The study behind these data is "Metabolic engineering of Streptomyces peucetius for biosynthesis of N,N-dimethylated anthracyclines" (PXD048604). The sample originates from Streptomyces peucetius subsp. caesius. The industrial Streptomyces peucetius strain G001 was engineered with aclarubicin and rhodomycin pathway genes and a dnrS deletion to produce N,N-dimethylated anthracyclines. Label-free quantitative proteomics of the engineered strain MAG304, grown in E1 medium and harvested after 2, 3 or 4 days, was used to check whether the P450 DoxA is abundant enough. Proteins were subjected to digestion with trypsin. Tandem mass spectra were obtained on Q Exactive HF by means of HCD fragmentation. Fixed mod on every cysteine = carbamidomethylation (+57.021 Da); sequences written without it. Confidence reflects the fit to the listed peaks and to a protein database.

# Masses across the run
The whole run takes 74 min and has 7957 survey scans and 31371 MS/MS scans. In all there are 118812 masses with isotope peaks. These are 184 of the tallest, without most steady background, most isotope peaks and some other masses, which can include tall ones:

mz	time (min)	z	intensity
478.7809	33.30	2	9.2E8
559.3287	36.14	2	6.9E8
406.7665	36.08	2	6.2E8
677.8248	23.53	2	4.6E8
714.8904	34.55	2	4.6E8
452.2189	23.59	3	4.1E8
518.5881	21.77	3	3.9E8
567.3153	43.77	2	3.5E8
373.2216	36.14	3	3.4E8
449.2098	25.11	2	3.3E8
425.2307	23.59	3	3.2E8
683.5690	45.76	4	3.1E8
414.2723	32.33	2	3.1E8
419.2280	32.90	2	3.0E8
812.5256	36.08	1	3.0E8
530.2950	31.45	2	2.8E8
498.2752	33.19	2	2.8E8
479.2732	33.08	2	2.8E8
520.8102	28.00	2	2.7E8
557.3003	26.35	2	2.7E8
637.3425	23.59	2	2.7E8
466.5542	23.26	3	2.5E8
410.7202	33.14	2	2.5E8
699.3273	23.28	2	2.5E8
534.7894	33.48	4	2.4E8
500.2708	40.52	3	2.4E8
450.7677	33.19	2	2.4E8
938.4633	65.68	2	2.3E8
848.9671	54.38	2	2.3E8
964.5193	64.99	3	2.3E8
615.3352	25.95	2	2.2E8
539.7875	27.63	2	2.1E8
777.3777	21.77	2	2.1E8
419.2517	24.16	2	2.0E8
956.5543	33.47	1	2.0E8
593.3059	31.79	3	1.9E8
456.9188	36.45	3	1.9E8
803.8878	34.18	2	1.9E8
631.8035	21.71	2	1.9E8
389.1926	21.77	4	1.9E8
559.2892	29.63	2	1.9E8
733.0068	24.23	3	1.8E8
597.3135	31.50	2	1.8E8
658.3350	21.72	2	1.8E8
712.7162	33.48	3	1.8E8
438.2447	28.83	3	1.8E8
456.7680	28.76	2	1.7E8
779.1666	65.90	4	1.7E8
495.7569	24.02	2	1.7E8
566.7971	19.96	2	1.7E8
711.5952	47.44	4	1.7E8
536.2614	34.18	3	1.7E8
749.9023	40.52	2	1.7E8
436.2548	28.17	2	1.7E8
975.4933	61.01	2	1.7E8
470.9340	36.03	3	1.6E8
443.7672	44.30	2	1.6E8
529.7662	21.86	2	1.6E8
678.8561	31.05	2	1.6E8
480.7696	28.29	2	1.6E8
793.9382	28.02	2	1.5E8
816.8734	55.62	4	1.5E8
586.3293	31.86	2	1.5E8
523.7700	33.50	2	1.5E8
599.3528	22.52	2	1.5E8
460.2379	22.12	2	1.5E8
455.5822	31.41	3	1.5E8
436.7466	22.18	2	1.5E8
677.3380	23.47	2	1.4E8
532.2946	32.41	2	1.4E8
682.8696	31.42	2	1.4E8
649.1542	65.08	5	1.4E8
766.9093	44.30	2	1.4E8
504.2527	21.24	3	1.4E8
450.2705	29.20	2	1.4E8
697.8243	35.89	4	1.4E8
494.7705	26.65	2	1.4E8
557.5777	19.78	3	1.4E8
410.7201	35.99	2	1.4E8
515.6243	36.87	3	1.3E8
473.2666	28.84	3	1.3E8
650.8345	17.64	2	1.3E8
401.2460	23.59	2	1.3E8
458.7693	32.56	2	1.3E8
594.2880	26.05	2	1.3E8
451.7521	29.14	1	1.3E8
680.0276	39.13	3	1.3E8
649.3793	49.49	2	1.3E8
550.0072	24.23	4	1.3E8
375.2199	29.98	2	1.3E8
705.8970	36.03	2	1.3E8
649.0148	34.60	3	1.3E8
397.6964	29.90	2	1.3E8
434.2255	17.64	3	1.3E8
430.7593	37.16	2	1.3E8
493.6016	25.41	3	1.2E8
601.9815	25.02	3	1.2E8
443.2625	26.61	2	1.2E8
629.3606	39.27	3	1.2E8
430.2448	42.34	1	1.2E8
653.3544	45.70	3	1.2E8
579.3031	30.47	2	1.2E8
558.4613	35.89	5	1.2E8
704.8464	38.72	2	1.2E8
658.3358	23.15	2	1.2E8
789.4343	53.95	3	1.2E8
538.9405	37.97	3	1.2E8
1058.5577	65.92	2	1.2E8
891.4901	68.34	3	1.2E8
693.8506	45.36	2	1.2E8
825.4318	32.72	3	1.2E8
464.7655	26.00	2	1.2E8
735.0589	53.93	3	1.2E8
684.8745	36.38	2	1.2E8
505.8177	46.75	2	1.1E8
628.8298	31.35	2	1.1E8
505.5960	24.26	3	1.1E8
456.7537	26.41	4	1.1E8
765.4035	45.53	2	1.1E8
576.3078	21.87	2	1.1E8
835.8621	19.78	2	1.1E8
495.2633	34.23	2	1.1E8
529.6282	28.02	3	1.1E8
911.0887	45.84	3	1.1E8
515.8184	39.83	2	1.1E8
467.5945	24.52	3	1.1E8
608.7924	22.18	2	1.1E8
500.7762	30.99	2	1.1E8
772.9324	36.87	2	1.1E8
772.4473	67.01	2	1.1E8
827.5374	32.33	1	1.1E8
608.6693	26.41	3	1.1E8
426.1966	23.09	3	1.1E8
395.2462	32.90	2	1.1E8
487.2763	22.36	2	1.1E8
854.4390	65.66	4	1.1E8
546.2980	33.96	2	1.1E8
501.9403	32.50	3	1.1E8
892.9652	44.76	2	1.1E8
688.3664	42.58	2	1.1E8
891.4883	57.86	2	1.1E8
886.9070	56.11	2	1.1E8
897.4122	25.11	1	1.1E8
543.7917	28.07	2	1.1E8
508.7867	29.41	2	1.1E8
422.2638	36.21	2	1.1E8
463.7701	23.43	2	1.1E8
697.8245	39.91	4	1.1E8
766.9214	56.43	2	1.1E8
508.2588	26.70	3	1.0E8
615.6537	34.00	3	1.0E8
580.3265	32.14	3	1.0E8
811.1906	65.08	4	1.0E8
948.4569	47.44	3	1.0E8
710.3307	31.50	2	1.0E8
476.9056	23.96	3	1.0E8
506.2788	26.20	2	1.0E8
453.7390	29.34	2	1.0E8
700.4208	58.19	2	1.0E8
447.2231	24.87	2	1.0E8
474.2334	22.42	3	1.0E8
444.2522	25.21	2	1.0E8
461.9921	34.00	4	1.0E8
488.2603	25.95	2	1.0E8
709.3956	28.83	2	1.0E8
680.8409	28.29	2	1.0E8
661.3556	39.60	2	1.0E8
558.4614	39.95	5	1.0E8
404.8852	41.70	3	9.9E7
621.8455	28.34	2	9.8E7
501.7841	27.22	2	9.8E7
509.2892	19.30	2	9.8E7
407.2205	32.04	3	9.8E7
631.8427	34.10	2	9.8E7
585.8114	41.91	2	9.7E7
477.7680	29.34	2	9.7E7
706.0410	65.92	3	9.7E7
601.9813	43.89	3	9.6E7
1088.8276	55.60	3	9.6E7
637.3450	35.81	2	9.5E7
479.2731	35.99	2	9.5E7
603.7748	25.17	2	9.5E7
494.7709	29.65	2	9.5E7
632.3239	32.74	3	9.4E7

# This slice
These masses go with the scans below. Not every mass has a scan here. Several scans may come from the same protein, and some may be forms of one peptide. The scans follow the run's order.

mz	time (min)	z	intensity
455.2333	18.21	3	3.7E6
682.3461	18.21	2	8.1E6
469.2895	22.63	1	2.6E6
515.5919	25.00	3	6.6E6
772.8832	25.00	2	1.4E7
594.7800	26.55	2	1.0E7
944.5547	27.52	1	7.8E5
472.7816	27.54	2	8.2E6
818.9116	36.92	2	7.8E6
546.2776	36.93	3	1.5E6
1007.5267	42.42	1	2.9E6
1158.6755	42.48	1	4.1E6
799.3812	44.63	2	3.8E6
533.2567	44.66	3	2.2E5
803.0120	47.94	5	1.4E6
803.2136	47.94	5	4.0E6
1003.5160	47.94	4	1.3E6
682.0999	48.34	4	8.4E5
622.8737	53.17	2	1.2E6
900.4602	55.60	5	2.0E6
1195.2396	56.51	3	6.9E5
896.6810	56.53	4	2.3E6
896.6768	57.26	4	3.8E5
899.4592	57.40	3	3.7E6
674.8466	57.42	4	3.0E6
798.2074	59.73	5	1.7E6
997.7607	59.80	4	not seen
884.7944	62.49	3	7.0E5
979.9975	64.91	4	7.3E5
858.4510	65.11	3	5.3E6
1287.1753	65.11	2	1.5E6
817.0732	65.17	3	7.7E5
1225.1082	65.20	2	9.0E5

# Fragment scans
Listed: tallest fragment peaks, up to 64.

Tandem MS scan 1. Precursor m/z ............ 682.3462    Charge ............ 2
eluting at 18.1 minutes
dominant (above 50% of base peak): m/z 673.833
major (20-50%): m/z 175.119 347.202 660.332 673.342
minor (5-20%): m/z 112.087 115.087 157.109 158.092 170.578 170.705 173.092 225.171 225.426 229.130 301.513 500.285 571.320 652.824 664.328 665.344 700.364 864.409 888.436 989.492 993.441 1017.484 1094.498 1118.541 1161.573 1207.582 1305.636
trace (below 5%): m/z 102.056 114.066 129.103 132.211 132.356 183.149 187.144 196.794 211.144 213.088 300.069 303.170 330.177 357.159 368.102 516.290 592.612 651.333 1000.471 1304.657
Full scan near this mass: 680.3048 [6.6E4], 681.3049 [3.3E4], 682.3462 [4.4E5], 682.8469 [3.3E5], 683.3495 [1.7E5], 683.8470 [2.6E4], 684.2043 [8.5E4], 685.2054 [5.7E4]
Fragment assignments: precursor-NH3++ (673.833), y1 (175.119), y3 (347.202), precursor-H2O++ (673.342), b6 (700.364), b9 (1017.484), y8 (864.409), y6 (664.328), y10 (1094.498), y1-H2O (157.109), y11 (1207.582), y1-NH3 (158.092), b4 (500.285), imm(R-NH3) (112.087), b10 (1118.541), b8 (888.436), a9 (989.492), b5 (571.320), y2-NH3 (229.130), int(TA) (173.092), y9 (993.441), imm(E) (102.056), b9-NH3 (1000.471), y3-NH3 (330.177)
Candidate peptides: {"RLTEAETSETAR": "99%"}

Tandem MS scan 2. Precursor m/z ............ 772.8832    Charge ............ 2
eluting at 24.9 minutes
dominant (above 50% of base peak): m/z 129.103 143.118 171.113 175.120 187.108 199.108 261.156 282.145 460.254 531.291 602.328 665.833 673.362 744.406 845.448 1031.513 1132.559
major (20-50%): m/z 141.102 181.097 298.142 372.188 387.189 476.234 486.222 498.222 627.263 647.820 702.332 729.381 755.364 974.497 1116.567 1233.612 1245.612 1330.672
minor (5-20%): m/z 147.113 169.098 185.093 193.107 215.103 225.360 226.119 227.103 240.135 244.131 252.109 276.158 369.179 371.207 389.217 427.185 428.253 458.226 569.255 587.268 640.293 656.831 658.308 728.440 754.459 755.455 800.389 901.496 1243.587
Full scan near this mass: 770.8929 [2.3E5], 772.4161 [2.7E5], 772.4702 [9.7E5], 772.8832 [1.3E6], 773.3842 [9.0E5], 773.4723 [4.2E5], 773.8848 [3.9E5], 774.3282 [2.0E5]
Fragment assignments: y14++ (665.833), y12 (1132.559), y7 (673.362), int(PT) (199.108), y11 (1031.513), y1-H2O (129.103), a2 (187.108), int(PT-CO) (171.113), y9 (845.448), y4 (460.254), y6 (602.328), y5 (531.291), y2 (261.156), y8 (744.406), int(PT-H2O) (181.097), y13 (1233.612), int(PTTGE) (486.222), y10 (974.497), y3-NH3 (372.188), y14 (1330.672), y3 (389.217), y1 (147.113), y2-NH3 (244.131), y14-H2O++ (656.831), y3-H2O (371.207), b2 (215.103), int(PTTGET) (587.268)
Candidate peptides: {"DVPTTGETAAAAAQNK": "99%"}

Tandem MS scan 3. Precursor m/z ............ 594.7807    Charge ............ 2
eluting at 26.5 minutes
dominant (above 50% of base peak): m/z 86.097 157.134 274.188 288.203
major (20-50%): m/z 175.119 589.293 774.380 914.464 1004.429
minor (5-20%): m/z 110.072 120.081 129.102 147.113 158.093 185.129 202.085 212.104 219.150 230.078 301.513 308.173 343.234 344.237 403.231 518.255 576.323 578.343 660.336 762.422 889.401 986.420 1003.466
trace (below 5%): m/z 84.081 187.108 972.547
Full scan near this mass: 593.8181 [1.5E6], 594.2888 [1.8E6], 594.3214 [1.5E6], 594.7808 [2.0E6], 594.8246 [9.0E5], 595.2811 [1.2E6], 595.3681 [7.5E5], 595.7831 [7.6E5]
Fragment assignments: no ion series assigned
Candidate peptides: unassigned
Some peaks fit a peptide that may have been co-isolated: AINDNAADDIR (2+), giving y1 (175.119), b2 (185.129), y2 (288.203), y3 (403.231), y4 (518.255), y5 (589.293), y6 (660.336), y8 (889.401)

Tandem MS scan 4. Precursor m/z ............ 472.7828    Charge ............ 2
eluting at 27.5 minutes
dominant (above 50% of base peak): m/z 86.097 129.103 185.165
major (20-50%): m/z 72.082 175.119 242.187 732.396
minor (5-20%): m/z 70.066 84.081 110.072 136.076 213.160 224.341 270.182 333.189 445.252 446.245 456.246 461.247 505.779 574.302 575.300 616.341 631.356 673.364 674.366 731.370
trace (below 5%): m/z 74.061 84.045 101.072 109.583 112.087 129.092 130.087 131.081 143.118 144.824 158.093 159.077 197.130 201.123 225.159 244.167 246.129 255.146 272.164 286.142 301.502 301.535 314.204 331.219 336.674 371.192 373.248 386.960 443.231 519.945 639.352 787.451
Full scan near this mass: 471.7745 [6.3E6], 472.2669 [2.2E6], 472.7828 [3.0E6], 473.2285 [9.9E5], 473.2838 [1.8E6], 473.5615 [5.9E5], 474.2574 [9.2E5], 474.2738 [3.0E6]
Fragment assignments: imm(L/I) (86.097), a2 (185.165), imm(V) (72.082), y7 (732.396), y1 (175.119), b2 (213.160), y6 (631.356), y4 (461.247), y3 (333.189), imm(T) (74.061), imm(R-NH3) (112.087), int(VT) (201.123), y4-H2O (443.231), y1-NH3 (158.093), imm(Q) (101.072), b3 (314.204), int(TG-CO) (131.081), int(TG) (159.077), imm(Q-NH3) (84.045)
Candidate peptides: {"LVTGLQSAR": "90%"}
Source protein: Putative cytochrome P450 (cyp0879, Q70AS1)

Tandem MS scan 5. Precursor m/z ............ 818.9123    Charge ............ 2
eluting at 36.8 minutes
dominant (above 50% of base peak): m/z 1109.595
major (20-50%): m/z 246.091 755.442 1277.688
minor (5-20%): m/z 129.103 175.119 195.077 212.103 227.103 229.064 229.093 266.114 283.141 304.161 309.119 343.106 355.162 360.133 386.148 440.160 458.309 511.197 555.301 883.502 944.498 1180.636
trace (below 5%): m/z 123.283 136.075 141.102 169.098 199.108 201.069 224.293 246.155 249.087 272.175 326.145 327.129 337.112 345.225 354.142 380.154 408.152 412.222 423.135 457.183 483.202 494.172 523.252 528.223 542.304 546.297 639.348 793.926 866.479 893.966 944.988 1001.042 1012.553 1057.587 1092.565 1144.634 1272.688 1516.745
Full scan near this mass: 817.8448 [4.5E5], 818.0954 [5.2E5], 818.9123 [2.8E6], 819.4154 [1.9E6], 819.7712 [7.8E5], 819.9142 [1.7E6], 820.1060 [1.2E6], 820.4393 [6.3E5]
Fragment assignments: y10 (1109.595), y7 (755.442), y12 (1277.688), b2 (246.091), b3 (360.133), y10++ (555.301), int(PEQ) (355.162), int(NP) (212.103), y8 (883.502), b5-NH3 (511.197), y11 (1180.636), y1 (175.119), b3-NH3 (343.106), int(PE) (227.103), y4 (458.309), int(NN) (229.093), int(NPA) (283.141), b2-NH3 (229.064), b4-NH3 (440.160), y2 (246.155), int(PA) (169.098), int(PA-CO) (141.102), int(NNP) (326.145), y3 (345.225), y8-NH3 (866.479), b4 (457.183), b5 (528.223), y10-NH3 (1092.565), y10-H2O++ (546.297), int(PE-CO) (199.108), y12++ (639.348), int(PAPEQ) (523.252)
Candidate peptides: {"MNNPAPEQPAELVAR": "99%"}

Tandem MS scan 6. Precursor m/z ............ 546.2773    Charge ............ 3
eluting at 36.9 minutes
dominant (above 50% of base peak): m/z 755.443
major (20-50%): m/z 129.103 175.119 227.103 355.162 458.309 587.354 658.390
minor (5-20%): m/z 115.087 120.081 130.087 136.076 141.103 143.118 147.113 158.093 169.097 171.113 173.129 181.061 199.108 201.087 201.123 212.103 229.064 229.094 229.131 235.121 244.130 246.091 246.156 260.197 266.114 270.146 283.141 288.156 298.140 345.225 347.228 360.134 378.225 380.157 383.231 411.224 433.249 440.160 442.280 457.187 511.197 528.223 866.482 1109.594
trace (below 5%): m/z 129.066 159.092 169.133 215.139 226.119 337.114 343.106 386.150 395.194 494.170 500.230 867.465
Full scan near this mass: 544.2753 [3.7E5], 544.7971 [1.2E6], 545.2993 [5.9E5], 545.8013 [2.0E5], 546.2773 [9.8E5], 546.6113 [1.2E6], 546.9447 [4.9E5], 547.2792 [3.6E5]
The same neutral mass as scan 5, at another charge and at about the same time. The peaks in common include scan 5's b4, b5, y1, y2, y3, y4, y7 and y10.
Fragment assignments: y7 (755.443), int(PE) (227.103), y1 (175.119), y5 (587.354), int(PEQ) (355.162), y4 (458.309), y6 (658.390), b5 (528.223), int(PA) (169.097), b2 (246.091), b3 (360.134), int(PA-CO) (141.103), int(PE-CO) (199.108), y7++ (378.225), int(VA-CO) (143.118), y3 (345.225), b5-NH3 (511.197), int(APE) (298.140), y8-NH3 (866.482), int(NP) (212.103), y2 (246.156), int(PAEL) (411.224), int(AE) (201.087), b4 (457.187), b4-NH3 (440.160), y1-NH3 (158.093), int(NPA) (283.141), int(VA) (171.113), y2-NH3 (229.131), int(NN) (229.094), b2-NH3 (229.064), y8-H2O++ (433.249), y10 (1109.594), int(PAPE) (395.194), int(QP) (226.119), b3-NH3 (343.106), a5 (500.230)
Candidate peptides: {"MNNPAPEQPAELVAR": "99%"}

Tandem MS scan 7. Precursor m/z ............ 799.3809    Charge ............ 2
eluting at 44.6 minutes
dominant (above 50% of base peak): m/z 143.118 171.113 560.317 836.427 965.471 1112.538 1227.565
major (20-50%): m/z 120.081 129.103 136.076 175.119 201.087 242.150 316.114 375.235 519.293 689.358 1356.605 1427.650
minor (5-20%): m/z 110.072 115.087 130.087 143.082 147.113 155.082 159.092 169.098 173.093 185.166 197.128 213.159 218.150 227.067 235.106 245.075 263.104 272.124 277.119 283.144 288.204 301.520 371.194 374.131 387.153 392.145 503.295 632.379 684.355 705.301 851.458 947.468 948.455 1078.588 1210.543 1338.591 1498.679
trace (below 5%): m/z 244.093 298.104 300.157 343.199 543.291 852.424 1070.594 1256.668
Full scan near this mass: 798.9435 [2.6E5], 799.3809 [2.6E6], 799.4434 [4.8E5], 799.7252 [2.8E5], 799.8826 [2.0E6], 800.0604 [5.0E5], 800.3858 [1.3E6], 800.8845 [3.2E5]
Fragment assignments: b2 (171.113), y7 (836.427), y8 (965.471), y5 (560.317), y10 (1227.565), y9 (1112.538), a2 (143.118), y6 (689.358), b3 (242.150), int(AED) (316.114), imm(F) (120.081), y1 (175.119), int(AE) (201.087), y11 (1356.605), y12 (1427.650), y3 (375.235), int(FE) (277.119), int(DF-CO) (235.106), int(AE-CO) (173.093), int(ED) (245.075), int(AA) (143.082), y8-H2O (947.468), int(AAED) (387.153), int(DF) (263.104), int(AAE) (272.124), int(EDF) (392.145), int(ED-H2O) (227.067), y2 (288.204), int(AA-CO) (115.087), y4 (503.295), b4 (371.194), y13 (1498.679), y11-H2O (1338.591), y10-NH3 (1210.543), int(AED-H2O) (298.104), a4 (343.199), y5-NH3 (543.291)
Candidate peptides: {"VAAEDFEFEGQSIR": "99%"}
Source protein: Putative cytochrome P450 (cyp0879, Q70AS1)

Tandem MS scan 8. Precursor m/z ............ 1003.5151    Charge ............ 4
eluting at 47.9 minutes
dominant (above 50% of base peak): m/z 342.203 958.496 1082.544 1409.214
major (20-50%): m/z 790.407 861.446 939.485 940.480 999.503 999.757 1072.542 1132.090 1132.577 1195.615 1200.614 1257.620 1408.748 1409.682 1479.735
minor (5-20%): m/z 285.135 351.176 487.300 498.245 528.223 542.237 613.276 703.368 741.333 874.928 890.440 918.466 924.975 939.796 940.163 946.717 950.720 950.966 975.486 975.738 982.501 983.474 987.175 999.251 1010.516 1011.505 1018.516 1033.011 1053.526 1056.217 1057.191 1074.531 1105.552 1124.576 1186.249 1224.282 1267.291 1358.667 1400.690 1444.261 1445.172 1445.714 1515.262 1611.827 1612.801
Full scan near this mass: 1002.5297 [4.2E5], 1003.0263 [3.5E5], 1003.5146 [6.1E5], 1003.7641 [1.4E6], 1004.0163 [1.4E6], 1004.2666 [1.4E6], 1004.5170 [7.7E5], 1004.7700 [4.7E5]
Fragment assignments: y9 (958.496), b3 (342.203), y20++ (1082.544), y9-H2O (940.480), b33+++ (1132.577), y21++ (1132.090), y7 (790.407), precursor-NH3++++ M+2 (999.757), y11 (1200.614), y10 (1072.542), precursor-NH3++++ M+1 (999.503), y28++ (1479.735), b12 (1195.615), y8 (861.446), y12 (1257.620), y26+++ (939.485), y29++ (1515.262), y29+++ (1010.516), y13 (1358.667), b16 (1611.827), y34+++ (1186.249), b11 (1124.576), y30+++ (1056.217), b17++ (874.928), b9 (982.501), y4 (487.300), int(FH) (285.135), precursor-NH3++++ (999.251), b10 (1053.526), y19++ (1033.011), y6 (703.368), b29+++ (1018.516), b31+++ (1074.531), int(HAAA) (351.176)
Candidate peptides: {"LVELGADFHAAAPFTAHVVADRNLHTGQNPASSEQLAR": "99%"}

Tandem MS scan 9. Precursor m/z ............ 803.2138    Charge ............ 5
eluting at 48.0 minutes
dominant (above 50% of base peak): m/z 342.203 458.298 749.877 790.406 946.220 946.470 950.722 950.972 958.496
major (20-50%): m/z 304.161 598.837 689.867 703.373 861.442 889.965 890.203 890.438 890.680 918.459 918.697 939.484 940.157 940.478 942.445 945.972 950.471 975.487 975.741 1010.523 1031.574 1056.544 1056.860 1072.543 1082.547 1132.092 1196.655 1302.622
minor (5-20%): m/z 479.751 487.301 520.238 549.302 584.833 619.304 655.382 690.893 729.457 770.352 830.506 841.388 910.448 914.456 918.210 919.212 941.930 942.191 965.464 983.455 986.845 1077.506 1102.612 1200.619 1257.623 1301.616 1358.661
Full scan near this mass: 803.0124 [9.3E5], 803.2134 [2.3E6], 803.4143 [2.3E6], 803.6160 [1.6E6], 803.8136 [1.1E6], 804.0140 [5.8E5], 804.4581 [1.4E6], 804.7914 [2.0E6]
Fragment assignments: y9 (958.496), y7 (790.406), b3 (342.203), y20++ (1082.547), y9-H2O (940.478), y26+++ (939.484), y6 (703.373), y21++ (1132.092), y29+++ (1010.523), y10 (1072.543), y8 (861.442), y9++ (479.751), y12 (1257.623), y4 (487.301), y28+++ (986.845), y11 (1200.619), y13 (1358.661)
Candidate peptides: {"LVELGADFHAAAPFTAHVVADRNLHTGQNPASSEQLAR isolated at M+1": "90%"}

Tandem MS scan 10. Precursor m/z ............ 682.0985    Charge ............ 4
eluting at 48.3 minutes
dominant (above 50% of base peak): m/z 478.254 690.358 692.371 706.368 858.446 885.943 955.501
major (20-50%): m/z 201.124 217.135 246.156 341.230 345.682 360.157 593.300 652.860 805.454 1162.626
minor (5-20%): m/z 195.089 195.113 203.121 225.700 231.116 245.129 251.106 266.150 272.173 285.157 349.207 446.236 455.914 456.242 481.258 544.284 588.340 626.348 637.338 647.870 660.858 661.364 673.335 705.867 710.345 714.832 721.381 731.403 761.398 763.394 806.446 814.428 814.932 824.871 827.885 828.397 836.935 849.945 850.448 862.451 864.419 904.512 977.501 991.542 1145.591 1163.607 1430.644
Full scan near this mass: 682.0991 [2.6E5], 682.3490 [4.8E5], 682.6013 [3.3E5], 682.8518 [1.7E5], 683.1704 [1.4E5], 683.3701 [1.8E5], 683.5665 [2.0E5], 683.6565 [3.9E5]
Fragment assignments: b16++ (885.943), y8 (858.446), y6 (690.358), y9 (955.501), b13++ (706.368), y9++ (478.254), y5 (593.300), int(PFD) (360.157), y6++ (345.682), y2 (246.156), b3 (341.230), int(PF-CO) (217.135), y7 (761.398), int(PPA) (266.150), y4 (446.236), int(PP) (195.113), int(PF) (245.129), y6-NH3 (673.335), b12++ (626.348)
Candidate peptides: {"LARPFPTARPSGCPFDPPAPFAEAR": "90%"}
Source protein: Putative cytochrome P450 (cyp0879, Q70AS1)

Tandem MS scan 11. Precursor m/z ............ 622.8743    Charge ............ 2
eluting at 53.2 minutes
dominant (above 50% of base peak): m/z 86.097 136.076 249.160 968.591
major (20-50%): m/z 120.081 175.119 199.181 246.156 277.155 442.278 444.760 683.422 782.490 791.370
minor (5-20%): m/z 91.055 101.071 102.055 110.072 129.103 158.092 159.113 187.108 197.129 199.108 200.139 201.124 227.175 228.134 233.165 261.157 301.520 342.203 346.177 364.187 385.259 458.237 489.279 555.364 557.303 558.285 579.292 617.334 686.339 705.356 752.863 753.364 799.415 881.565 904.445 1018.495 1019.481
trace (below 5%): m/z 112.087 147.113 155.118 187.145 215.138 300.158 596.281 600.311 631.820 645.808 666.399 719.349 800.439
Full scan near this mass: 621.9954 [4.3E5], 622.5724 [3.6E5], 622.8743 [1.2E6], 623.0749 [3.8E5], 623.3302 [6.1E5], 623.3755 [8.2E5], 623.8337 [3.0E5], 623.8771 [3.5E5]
Fragment assignments: imm(Y) (136.076), imm(L/I) (86.097), y9 (968.591), a2 (249.160), y7 (782.490), y1 (175.119), y6 (683.422), y4 (442.278), b2 (277.155), b3-H2O (346.177), y5 (555.364), y8 (881.565), b3 (364.187), int(VQ) (228.134), int(LS) (201.124), y3 (385.259), imm(Q) (101.071), int(SV) (187.108), int(VQ-CO) (200.139), int(SV-CO) (159.113), y1-NH3 (158.092), imm(R-NH3) (112.087), y6-NH3 (666.399)
Candidate peptides: {"YLSVVQIGPIR": "99%"}
Source protein: Putative cytochrome P450 (cyp0879, Q70AS1)
Further peaks fit a co-eluting peptide: RAGCLFIADEIQSGLGR (3+), giving y5 (489.279), b5 (558.285), y6 (617.334), b6 (705.356)

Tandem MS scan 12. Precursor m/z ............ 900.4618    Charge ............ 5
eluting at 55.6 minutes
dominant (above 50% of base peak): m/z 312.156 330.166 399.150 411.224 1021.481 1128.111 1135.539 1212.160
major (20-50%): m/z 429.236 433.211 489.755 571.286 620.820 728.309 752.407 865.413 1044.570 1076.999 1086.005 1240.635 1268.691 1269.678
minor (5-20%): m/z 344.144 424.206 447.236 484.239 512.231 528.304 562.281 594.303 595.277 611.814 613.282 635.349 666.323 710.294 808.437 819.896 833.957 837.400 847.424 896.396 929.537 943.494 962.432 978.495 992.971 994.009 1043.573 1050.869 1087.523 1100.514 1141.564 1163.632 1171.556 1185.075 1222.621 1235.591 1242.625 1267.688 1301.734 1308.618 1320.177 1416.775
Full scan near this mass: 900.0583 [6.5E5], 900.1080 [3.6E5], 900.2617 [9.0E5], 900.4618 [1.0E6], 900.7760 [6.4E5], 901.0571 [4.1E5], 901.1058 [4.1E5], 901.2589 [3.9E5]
Fragment assignments: no ion series assigned
Candidate peptides: unassigned

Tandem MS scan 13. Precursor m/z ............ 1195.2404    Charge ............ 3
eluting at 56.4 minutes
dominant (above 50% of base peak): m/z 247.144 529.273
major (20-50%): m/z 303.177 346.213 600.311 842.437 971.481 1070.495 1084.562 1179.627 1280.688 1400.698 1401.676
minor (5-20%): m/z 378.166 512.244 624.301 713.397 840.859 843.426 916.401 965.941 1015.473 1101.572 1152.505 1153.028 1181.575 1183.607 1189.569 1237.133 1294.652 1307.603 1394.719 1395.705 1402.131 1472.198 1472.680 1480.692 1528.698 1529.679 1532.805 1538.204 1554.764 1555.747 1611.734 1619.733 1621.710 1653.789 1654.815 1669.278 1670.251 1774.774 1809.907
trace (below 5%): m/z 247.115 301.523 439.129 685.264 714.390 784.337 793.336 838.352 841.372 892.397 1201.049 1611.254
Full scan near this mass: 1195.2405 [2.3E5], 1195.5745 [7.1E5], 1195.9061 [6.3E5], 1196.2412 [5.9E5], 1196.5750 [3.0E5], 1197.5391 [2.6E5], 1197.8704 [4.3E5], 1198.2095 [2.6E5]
Fragment assignments: b2 (247.144), y4 (529.273), y11 (1280.688), y21++ (1179.627), y9 (1084.562), b3 (346.213), y5 (600.311), y25++ (1400.698), y7 (842.437), y8 (971.481), y2 (303.177), y22++ (1237.133), y6 (713.397), y28++ (1619.733), y12 (1394.719), y26++ (1480.692), y13 (1554.764), y16 (1809.907), y23++ (1294.652), y27++ (1538.204), int(VYD) (378.166), b20++ (1152.505), b17++ (965.941), b5 (624.301), b16++ (916.401), y27-NH3++ (1529.679), y4-NH3 (512.244), precursor-NH3+++ (1189.569), y26-NH3++ (1472.198), y19++ (1101.572), b15 (1774.774), b18++ (1015.473), y29++ (1669.278), y28-NH3++ (1611.254), b6 (784.337), int(YDC) (439.129), b21++ (1201.049), b14++ (838.352)
Candidate peptides: {"VFVYDCPDDDGVRHVGVVCNPVLEELAPEQR": "99%"}

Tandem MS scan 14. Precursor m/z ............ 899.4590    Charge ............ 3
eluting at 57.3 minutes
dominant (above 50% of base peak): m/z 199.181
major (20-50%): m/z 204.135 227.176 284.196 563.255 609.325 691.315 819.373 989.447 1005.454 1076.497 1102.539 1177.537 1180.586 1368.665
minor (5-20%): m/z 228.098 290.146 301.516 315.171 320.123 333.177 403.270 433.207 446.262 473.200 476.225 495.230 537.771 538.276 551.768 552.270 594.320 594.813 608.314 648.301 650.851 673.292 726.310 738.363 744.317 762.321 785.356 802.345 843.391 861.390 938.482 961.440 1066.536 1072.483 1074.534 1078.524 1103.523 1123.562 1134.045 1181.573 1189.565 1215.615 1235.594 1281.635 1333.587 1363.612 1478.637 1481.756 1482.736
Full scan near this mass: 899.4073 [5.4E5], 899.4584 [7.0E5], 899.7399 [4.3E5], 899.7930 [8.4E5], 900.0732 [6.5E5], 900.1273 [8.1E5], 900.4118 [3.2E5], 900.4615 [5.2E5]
Fragment assignments: a2 (199.181), b2 (227.176), y14 (1368.665), y2 (204.135), y5 (609.325), y12 (1180.586), b3 (284.196), b11++ (608.314), y13 (1281.635), y3 (333.177), y6 (738.363), y4 (446.262), b11 (1215.615), y8 (938.482), y15 (1481.756), y24++ (1235.594), y10 (1066.536), y11 (1123.562), int(LGFD) (433.207), int(GFD) (320.123)
Candidate peptides: {"ILGFDEKAFGHISTGGGASLEYLEGK": "99%"}

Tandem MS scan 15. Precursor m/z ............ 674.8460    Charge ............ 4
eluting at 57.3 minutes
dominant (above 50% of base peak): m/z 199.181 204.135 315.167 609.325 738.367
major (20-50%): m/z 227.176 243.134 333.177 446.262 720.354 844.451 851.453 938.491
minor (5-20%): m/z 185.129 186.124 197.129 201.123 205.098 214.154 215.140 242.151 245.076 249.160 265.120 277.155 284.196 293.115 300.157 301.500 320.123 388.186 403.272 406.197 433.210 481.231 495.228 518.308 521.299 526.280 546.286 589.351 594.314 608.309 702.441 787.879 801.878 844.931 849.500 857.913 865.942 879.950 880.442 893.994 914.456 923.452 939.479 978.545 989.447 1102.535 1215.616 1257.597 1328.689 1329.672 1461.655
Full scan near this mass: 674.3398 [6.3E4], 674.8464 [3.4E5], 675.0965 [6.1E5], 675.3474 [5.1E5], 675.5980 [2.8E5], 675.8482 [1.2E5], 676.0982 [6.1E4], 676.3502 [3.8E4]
Same neutral mass as scan 14, in a different charge state and at about the same time. Shared peaks include that scan's b11, b11++, y2, y3, y4, y5, y6 and y8.
Fragment assignments: y6 (738.367), a2 (199.181), y5 (609.325), y2 (204.135), y3-H2O (315.167), y3 (333.177), y4 (446.262), b2 (227.176), y6-H2O (720.354), int(LE) (243.134), y8 (938.491), y7 (851.453), b3 (284.196), b19-H2O++ (914.456), int(IS) (201.123), int(DE) (245.076), b11 (1215.616), int(EY) (293.115), int(LEY) (406.197), int(EY-CO) (265.120), int(YL-CO) (249.160), int(GFD) (320.123), int(LE-CO) (215.140), int(LEY-H2O) (388.186), y2-H2O (186.124), b11++ (608.309), b12 (1328.689), int(YL) (277.155), b19++ (923.452), b18++ (879.950), int(LEG) (300.157), int(LGFD) (433.210), b5 (546.286), int(GF) (205.098)
Candidate peptides: {"ILGFDEKAFGHISTGGGASLEYLEGK": "90%"}

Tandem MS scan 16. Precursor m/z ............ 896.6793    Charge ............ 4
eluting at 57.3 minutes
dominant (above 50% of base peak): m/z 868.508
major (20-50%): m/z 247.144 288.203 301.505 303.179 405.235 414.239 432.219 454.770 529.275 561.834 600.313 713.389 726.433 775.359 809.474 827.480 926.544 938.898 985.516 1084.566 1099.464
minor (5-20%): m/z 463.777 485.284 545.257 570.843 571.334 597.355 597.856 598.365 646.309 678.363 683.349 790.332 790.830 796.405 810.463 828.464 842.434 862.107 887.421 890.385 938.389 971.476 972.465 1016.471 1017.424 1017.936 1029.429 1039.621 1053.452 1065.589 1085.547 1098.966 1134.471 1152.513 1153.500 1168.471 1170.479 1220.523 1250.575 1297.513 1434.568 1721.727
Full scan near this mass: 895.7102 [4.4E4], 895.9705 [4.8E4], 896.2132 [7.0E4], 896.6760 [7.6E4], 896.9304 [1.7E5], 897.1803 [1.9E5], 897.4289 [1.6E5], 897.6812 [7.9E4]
The same neutral mass as scan 13, at another charge. The peaks in common include that scan's b20++, y2, y4, y5, y6, y7, y8 and y9.
Fragment assignments: y4 (529.275), y9 (1084.566), b2 (247.144), y2 (303.179), y5 (600.313), y3 (432.219), y6 (713.389), y8 (971.476), y7 (842.434), b20++ (1152.513), b22++ (1250.575)
Candidate peptides: {"VFVYDCPDDDGVRHVGVVCNPVLEELAPEQR": "90%"}

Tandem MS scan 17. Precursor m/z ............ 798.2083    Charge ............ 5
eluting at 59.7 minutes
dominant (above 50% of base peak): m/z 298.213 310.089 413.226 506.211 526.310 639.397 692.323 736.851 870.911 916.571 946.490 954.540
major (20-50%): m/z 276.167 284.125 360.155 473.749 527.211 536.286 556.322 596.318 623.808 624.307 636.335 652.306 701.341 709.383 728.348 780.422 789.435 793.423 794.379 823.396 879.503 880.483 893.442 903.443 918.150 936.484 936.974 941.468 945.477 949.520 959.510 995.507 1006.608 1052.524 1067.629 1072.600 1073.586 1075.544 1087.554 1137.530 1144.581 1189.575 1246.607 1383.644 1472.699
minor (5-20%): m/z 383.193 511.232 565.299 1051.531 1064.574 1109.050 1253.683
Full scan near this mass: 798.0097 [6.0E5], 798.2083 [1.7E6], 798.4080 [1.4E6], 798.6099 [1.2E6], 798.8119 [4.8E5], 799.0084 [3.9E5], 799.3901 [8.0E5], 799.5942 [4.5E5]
Fragment assignments: y7 (946.490), b3 (298.213), y12++ (736.851), y3 (413.226), y4 (526.310), y5 (639.397), y2 (276.167), y10 (1246.607), y12 (1472.699), y12-NH3++ (728.348), y8 (1075.544), b10 (1006.608), y16+++ (624.307), y7++ (473.749), y10++ (623.808), int(PEGNE) (527.211), y9 (1189.575), y13++ (794.379), int(ADP) (284.125)
Candidate peptides: {"LLALGARPVDVGQTGTENWHVLADPEGNEFCLLHTR isolated at M+1": "85%", "something else": "15%"}

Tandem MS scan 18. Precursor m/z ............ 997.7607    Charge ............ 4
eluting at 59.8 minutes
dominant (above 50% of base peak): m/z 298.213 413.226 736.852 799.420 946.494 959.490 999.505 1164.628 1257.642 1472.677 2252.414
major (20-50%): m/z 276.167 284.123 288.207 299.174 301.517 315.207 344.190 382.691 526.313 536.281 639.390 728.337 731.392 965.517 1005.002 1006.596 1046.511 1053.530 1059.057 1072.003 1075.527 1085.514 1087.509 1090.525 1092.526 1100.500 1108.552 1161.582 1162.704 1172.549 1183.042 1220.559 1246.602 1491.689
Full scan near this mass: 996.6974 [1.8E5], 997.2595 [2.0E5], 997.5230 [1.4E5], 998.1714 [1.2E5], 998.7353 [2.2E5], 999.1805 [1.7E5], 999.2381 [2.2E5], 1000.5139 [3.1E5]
Fragment assignments: y12 (1472.677), b24++ (1257.642), y3 (413.226), y6 (799.420), y7 (946.494), b3 (298.213), y12++ (736.852), b22++ (1164.628), y10 (1246.602), y9-NH3 (1172.549), y2 (276.167), y4 (526.313), y12-NH3++ (728.337), y5 (639.390), b10 (1006.596), b12 (1162.704), y8 (1075.527), int(ADP) (284.123)
Candidate peptides: {"LLALGARPVDVGQTGTENWHVLADPEGNEFCLLHTR isolated at M+2": "90%"}

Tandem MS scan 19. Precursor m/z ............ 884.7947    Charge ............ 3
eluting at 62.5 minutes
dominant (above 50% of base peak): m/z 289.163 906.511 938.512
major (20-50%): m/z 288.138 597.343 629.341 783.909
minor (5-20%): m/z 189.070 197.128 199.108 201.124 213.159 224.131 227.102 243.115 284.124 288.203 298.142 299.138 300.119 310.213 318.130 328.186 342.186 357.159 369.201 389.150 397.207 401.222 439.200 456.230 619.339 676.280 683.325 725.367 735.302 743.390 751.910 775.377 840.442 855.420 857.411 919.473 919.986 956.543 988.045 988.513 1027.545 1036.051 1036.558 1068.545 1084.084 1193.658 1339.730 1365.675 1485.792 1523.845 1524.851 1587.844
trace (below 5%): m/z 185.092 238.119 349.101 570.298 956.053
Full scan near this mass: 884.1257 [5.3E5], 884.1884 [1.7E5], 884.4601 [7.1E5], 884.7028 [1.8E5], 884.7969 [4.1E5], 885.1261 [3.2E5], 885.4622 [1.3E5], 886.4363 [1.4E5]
Fragment assignments: no ion series assigned
Candidate peptides: unidentified
Some peaks fit a peptide that may have been co-isolated: AYKDTLYVDDLVAPGTVNTMPEATLEAVADHGR (4+), giving y3 (369.201), y7 (725.367), b7 (855.420), y10 (1068.545), y13 (1365.675)

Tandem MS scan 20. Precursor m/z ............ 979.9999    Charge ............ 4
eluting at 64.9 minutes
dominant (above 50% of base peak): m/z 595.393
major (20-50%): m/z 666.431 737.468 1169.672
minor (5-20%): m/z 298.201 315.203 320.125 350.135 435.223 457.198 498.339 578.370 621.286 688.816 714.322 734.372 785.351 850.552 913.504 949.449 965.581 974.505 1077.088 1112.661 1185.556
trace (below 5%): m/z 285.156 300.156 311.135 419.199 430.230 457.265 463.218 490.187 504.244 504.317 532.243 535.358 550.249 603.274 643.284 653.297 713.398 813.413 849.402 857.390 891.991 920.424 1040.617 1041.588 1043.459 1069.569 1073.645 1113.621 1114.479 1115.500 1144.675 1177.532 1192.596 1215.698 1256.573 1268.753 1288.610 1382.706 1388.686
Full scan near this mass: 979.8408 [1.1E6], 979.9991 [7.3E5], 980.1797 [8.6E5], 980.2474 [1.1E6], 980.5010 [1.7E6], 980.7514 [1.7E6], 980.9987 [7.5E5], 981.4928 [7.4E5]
Fragment assignments: y5 (595.393), y6 (666.431), y7 (737.468), y11 (1169.672), b3 (350.135), y8 (850.552), y9 (965.581), b7 (734.372), y5++ (298.201), int(GFD) (320.125), b6 (621.286), y4 (498.339), y5-NH3 (578.370), a4 (435.223), y10 (1112.661), int(ADL) (300.156), y12 (1268.753), b4 (463.218), b6-H2O (603.274), b8 (849.402), b5 (550.249), b11 (1177.532), int(AAAA) (285.156), b9 (920.424), b5-H2O (532.243)
Candidate peptides: {"YADLSALDAEQQAAAADDLKEQEQAVGFDLAAPPLLR isolated at M+3": "90%"}

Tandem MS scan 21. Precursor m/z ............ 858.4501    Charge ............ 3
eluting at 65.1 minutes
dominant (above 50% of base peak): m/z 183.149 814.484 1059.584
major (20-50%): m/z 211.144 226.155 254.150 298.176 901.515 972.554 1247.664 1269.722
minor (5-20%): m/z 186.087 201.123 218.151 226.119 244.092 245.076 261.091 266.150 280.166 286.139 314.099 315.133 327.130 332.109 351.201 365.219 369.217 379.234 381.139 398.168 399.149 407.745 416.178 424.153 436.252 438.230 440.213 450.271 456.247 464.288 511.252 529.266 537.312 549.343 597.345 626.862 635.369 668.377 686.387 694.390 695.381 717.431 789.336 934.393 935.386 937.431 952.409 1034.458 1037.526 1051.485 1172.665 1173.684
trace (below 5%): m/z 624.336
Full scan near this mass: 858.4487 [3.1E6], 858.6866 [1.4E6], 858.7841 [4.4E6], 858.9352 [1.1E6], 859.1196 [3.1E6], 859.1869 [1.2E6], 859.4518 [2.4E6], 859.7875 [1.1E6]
Fragment assignments: y8 (814.484), int(PI-CO) (183.149), y11 (1059.584), y9 (901.515), y13 (1269.722), int(PI) (211.144), int(VPG) (254.150), y10 (972.554), int(PIS) (298.176), int(PIS-H2O) (280.166), y4 (436.252), y7 (717.431), int(PPAI) (379.234), int(PGVP) (351.201), b4-H2O (398.168), b5-H2O (511.252), int(MEY) (424.153), int(PPAIA) (450.271), b2 (186.087), y13++ (635.369), int(ME) (261.091), y8++ (407.745), int(PISAS) (456.247), int(PPA) (266.150), y3 (365.219), b9-NH3 (1034.458), y12 (1172.665), b8 (952.409), b9 (1051.485), int(PISA) (369.217), y5 (549.343), b3 (315.133), y2 (218.151), b4 (416.178), b5 (529.266), b8-NH3 (935.386), int(PPAIAF) (597.345), int(NE) (244.092), int(PGVPI) (464.288), y2-NH3 (201.123), b4-NH3 (399.149), b8-H2O (934.393)
Candidate peptides: {"ANETIMEYVPGVPISASPPAIAFAK": "99%"}
Further peaks fit a co-eluting peptide: AVDESIPQPERDVDKPFLM(+15.99)PIEDVFTITGR (4+), giving b3 (286.139), y6 (694.390), y9 (1037.526), y11 (1247.664)

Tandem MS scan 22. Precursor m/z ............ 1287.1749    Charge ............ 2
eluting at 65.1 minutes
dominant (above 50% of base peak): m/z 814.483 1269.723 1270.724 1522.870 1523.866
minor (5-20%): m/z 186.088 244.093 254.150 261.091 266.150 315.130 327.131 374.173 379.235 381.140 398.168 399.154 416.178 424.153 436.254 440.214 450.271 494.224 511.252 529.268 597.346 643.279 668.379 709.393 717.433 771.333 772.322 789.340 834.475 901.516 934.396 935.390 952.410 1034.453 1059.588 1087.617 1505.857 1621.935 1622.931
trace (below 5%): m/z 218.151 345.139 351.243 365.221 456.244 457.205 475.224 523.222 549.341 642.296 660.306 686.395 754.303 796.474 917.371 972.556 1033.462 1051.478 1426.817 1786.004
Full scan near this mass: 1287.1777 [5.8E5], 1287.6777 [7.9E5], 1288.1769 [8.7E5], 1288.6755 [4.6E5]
Same neutral mass as scan 21, at another charge and at about the same time. The peaks in common include that scan's y4, y5, y7, y8, y9, y10, y11 and y13.
Fragment assignments: y16 M+1 (1523.866), y8 (814.483), y16 (1522.870), y13 M+1 (1270.724), y13 (1269.723), y9 (901.516), b5-H2O (511.252), b4-H2O (398.168), int(PPAI) (379.235), y11 (1059.588), y4 (436.254), int(MEY) (424.153), int(NET-H2O) (327.131), y17 M+1 (1622.931), b7-NH3 (772.322), b8-NH3 (935.390), int(PPAIA) (450.271), int(ME) (261.091), b4 (416.178), b7 (789.340), b8 (952.410), b5 (529.268), b8-H2O (934.396), b2 (186.088), b9-NH3 (1034.453), b4-NH3 (399.154), int(NE) (244.093), b3 (315.130), int(VPG) (254.150), b7-H2O (771.333), b6-NH3 (643.279), int(PPAIAF) (597.346), y17 (1621.935), y7 (717.433), int(PPA) (266.150), int(IME) (374.173), y10 (972.556), y3 (365.221), b9 (1051.478), b6 (660.306), int(PISAS) (456.244), int(NET) (345.139), b6-H2O (642.296), y5 (549.341), b9-H2O (1033.462), int(MEYV) (523.222), y2 (218.151), int(ETIM) (475.224)
Candidate peptides: {"ANETIMEYVPGVPISASPPAIAFAK": "99%"}

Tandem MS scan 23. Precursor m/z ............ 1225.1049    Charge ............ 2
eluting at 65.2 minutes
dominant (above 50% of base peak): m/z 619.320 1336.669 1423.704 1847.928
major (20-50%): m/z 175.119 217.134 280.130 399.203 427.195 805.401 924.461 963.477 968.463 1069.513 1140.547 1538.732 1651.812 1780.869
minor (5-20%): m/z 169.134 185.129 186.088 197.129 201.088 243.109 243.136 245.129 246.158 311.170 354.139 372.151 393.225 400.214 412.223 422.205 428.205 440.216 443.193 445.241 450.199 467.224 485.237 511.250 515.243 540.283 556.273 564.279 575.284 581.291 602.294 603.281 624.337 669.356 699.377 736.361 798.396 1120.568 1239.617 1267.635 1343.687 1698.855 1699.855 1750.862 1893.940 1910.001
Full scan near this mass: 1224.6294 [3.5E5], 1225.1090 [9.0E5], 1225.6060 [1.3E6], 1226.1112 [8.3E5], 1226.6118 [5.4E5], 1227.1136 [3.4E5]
Fragment assignments: y17 (1847.928), y17++ (924.461), y1 (175.119), b3 (243.109), y3 (467.224), y6 (736.361), y16 (1750.862), y4 (564.279), b2 (186.088), int(PPSAEV) (581.291), b6 (602.294), y10 (1120.568), b5-NH3 (422.205), y3-NH3 (450.199), y11 (1267.635)
Candidate peptides: {"ANGPVYPPSAEVFAALEATPYER": "90%"}

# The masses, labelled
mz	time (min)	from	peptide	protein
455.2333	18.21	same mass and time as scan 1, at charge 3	RLTEAETSETAR	-
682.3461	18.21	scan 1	RLTEAETSETAR	-
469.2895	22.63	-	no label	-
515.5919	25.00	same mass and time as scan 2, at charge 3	DVPTTGETAAAAAQNK	-
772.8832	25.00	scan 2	DVPTTGETAAAAAQNK	-
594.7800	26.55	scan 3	no label	-
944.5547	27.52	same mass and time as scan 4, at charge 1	LVTGLQSAR	Putative cytochrome P450 (Q70AS1)
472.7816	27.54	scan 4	LVTGLQSAR	Putative cytochrome P450 (Q70AS1)
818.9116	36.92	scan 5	MNNPAPEQPAELVAR	-
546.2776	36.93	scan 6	MNNPAPEQPAELVAR	-
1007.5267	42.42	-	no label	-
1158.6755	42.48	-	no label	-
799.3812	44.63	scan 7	VAAEDFEFEGQSIR	Putative cytochrome P450 (Q70AS1)
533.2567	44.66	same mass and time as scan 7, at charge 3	VAAEDFEFEGQSIR	Putative cytochrome P450 (Q70AS1)
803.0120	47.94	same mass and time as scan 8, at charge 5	LVELGADFHAAAPFTAHVVADRNLHTGQNPASSEQLAR	-
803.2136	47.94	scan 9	LVELGADFHAAAPFTAHVVADRNLHTGQNPASSEQLAR isolated at M+1	-
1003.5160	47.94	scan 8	LVELGADFHAAAPFTAHVVADRNLHTGQNPASSEQLAR	-
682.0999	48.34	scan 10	LARPFPTARPSGCPFDPPAPFAEAR	Putative cytochrome P450 (Q70AS1)
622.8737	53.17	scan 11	YLSVVQIGPIR	Putative cytochrome P450 (Q70AS1)
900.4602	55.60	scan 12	no label	-
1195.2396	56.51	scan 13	VFVYDCPDDDGVRHVGVVCNPVLEELAPEQR	-
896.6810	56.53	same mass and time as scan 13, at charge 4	VFVYDCPDDDGVRHVGVVCNPVLEELAPEQR	-
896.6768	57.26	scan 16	VFVYDCPDDDGVRHVGVVCNPVLEELAPEQR	-
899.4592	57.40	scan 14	ILGFDEKAFGHISTGGGASLEYLEGK	-
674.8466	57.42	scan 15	ILGFDEKAFGHISTGGGASLEYLEGK	-
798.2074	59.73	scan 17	LLALGARPVDVGQTGTENWHVLADPEGNEFCLLHTR isolated at M+1	-
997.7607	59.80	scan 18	LLALGARPVDVGQTGTENWHVLADPEGNEFCLLHTR isolated at M+2	-
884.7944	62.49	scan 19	no label	-
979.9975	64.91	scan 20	YADLSALDAEQQAAAADDLKEQEQAVGFDLAAPPLLR isolated at M+3	-
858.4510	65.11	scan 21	ANETIMEYVPGVPISASPPAIAFAK	-
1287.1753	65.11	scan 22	ANETIMEYVPGVPISASPPAIAFAK	-
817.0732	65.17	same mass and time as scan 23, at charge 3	ANGPVYPPSAEVFAALEATPYER	-
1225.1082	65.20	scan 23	ANGPVYPPSAEVFAALEATPYER	-

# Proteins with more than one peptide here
- Scans 4, 7, 10 and 11: 4 peptides of Putative cytochrome P450 (cyp0879, Q70AS1). These scans cover residues 11-35, 53-61 and 286-310 of its 405 residues.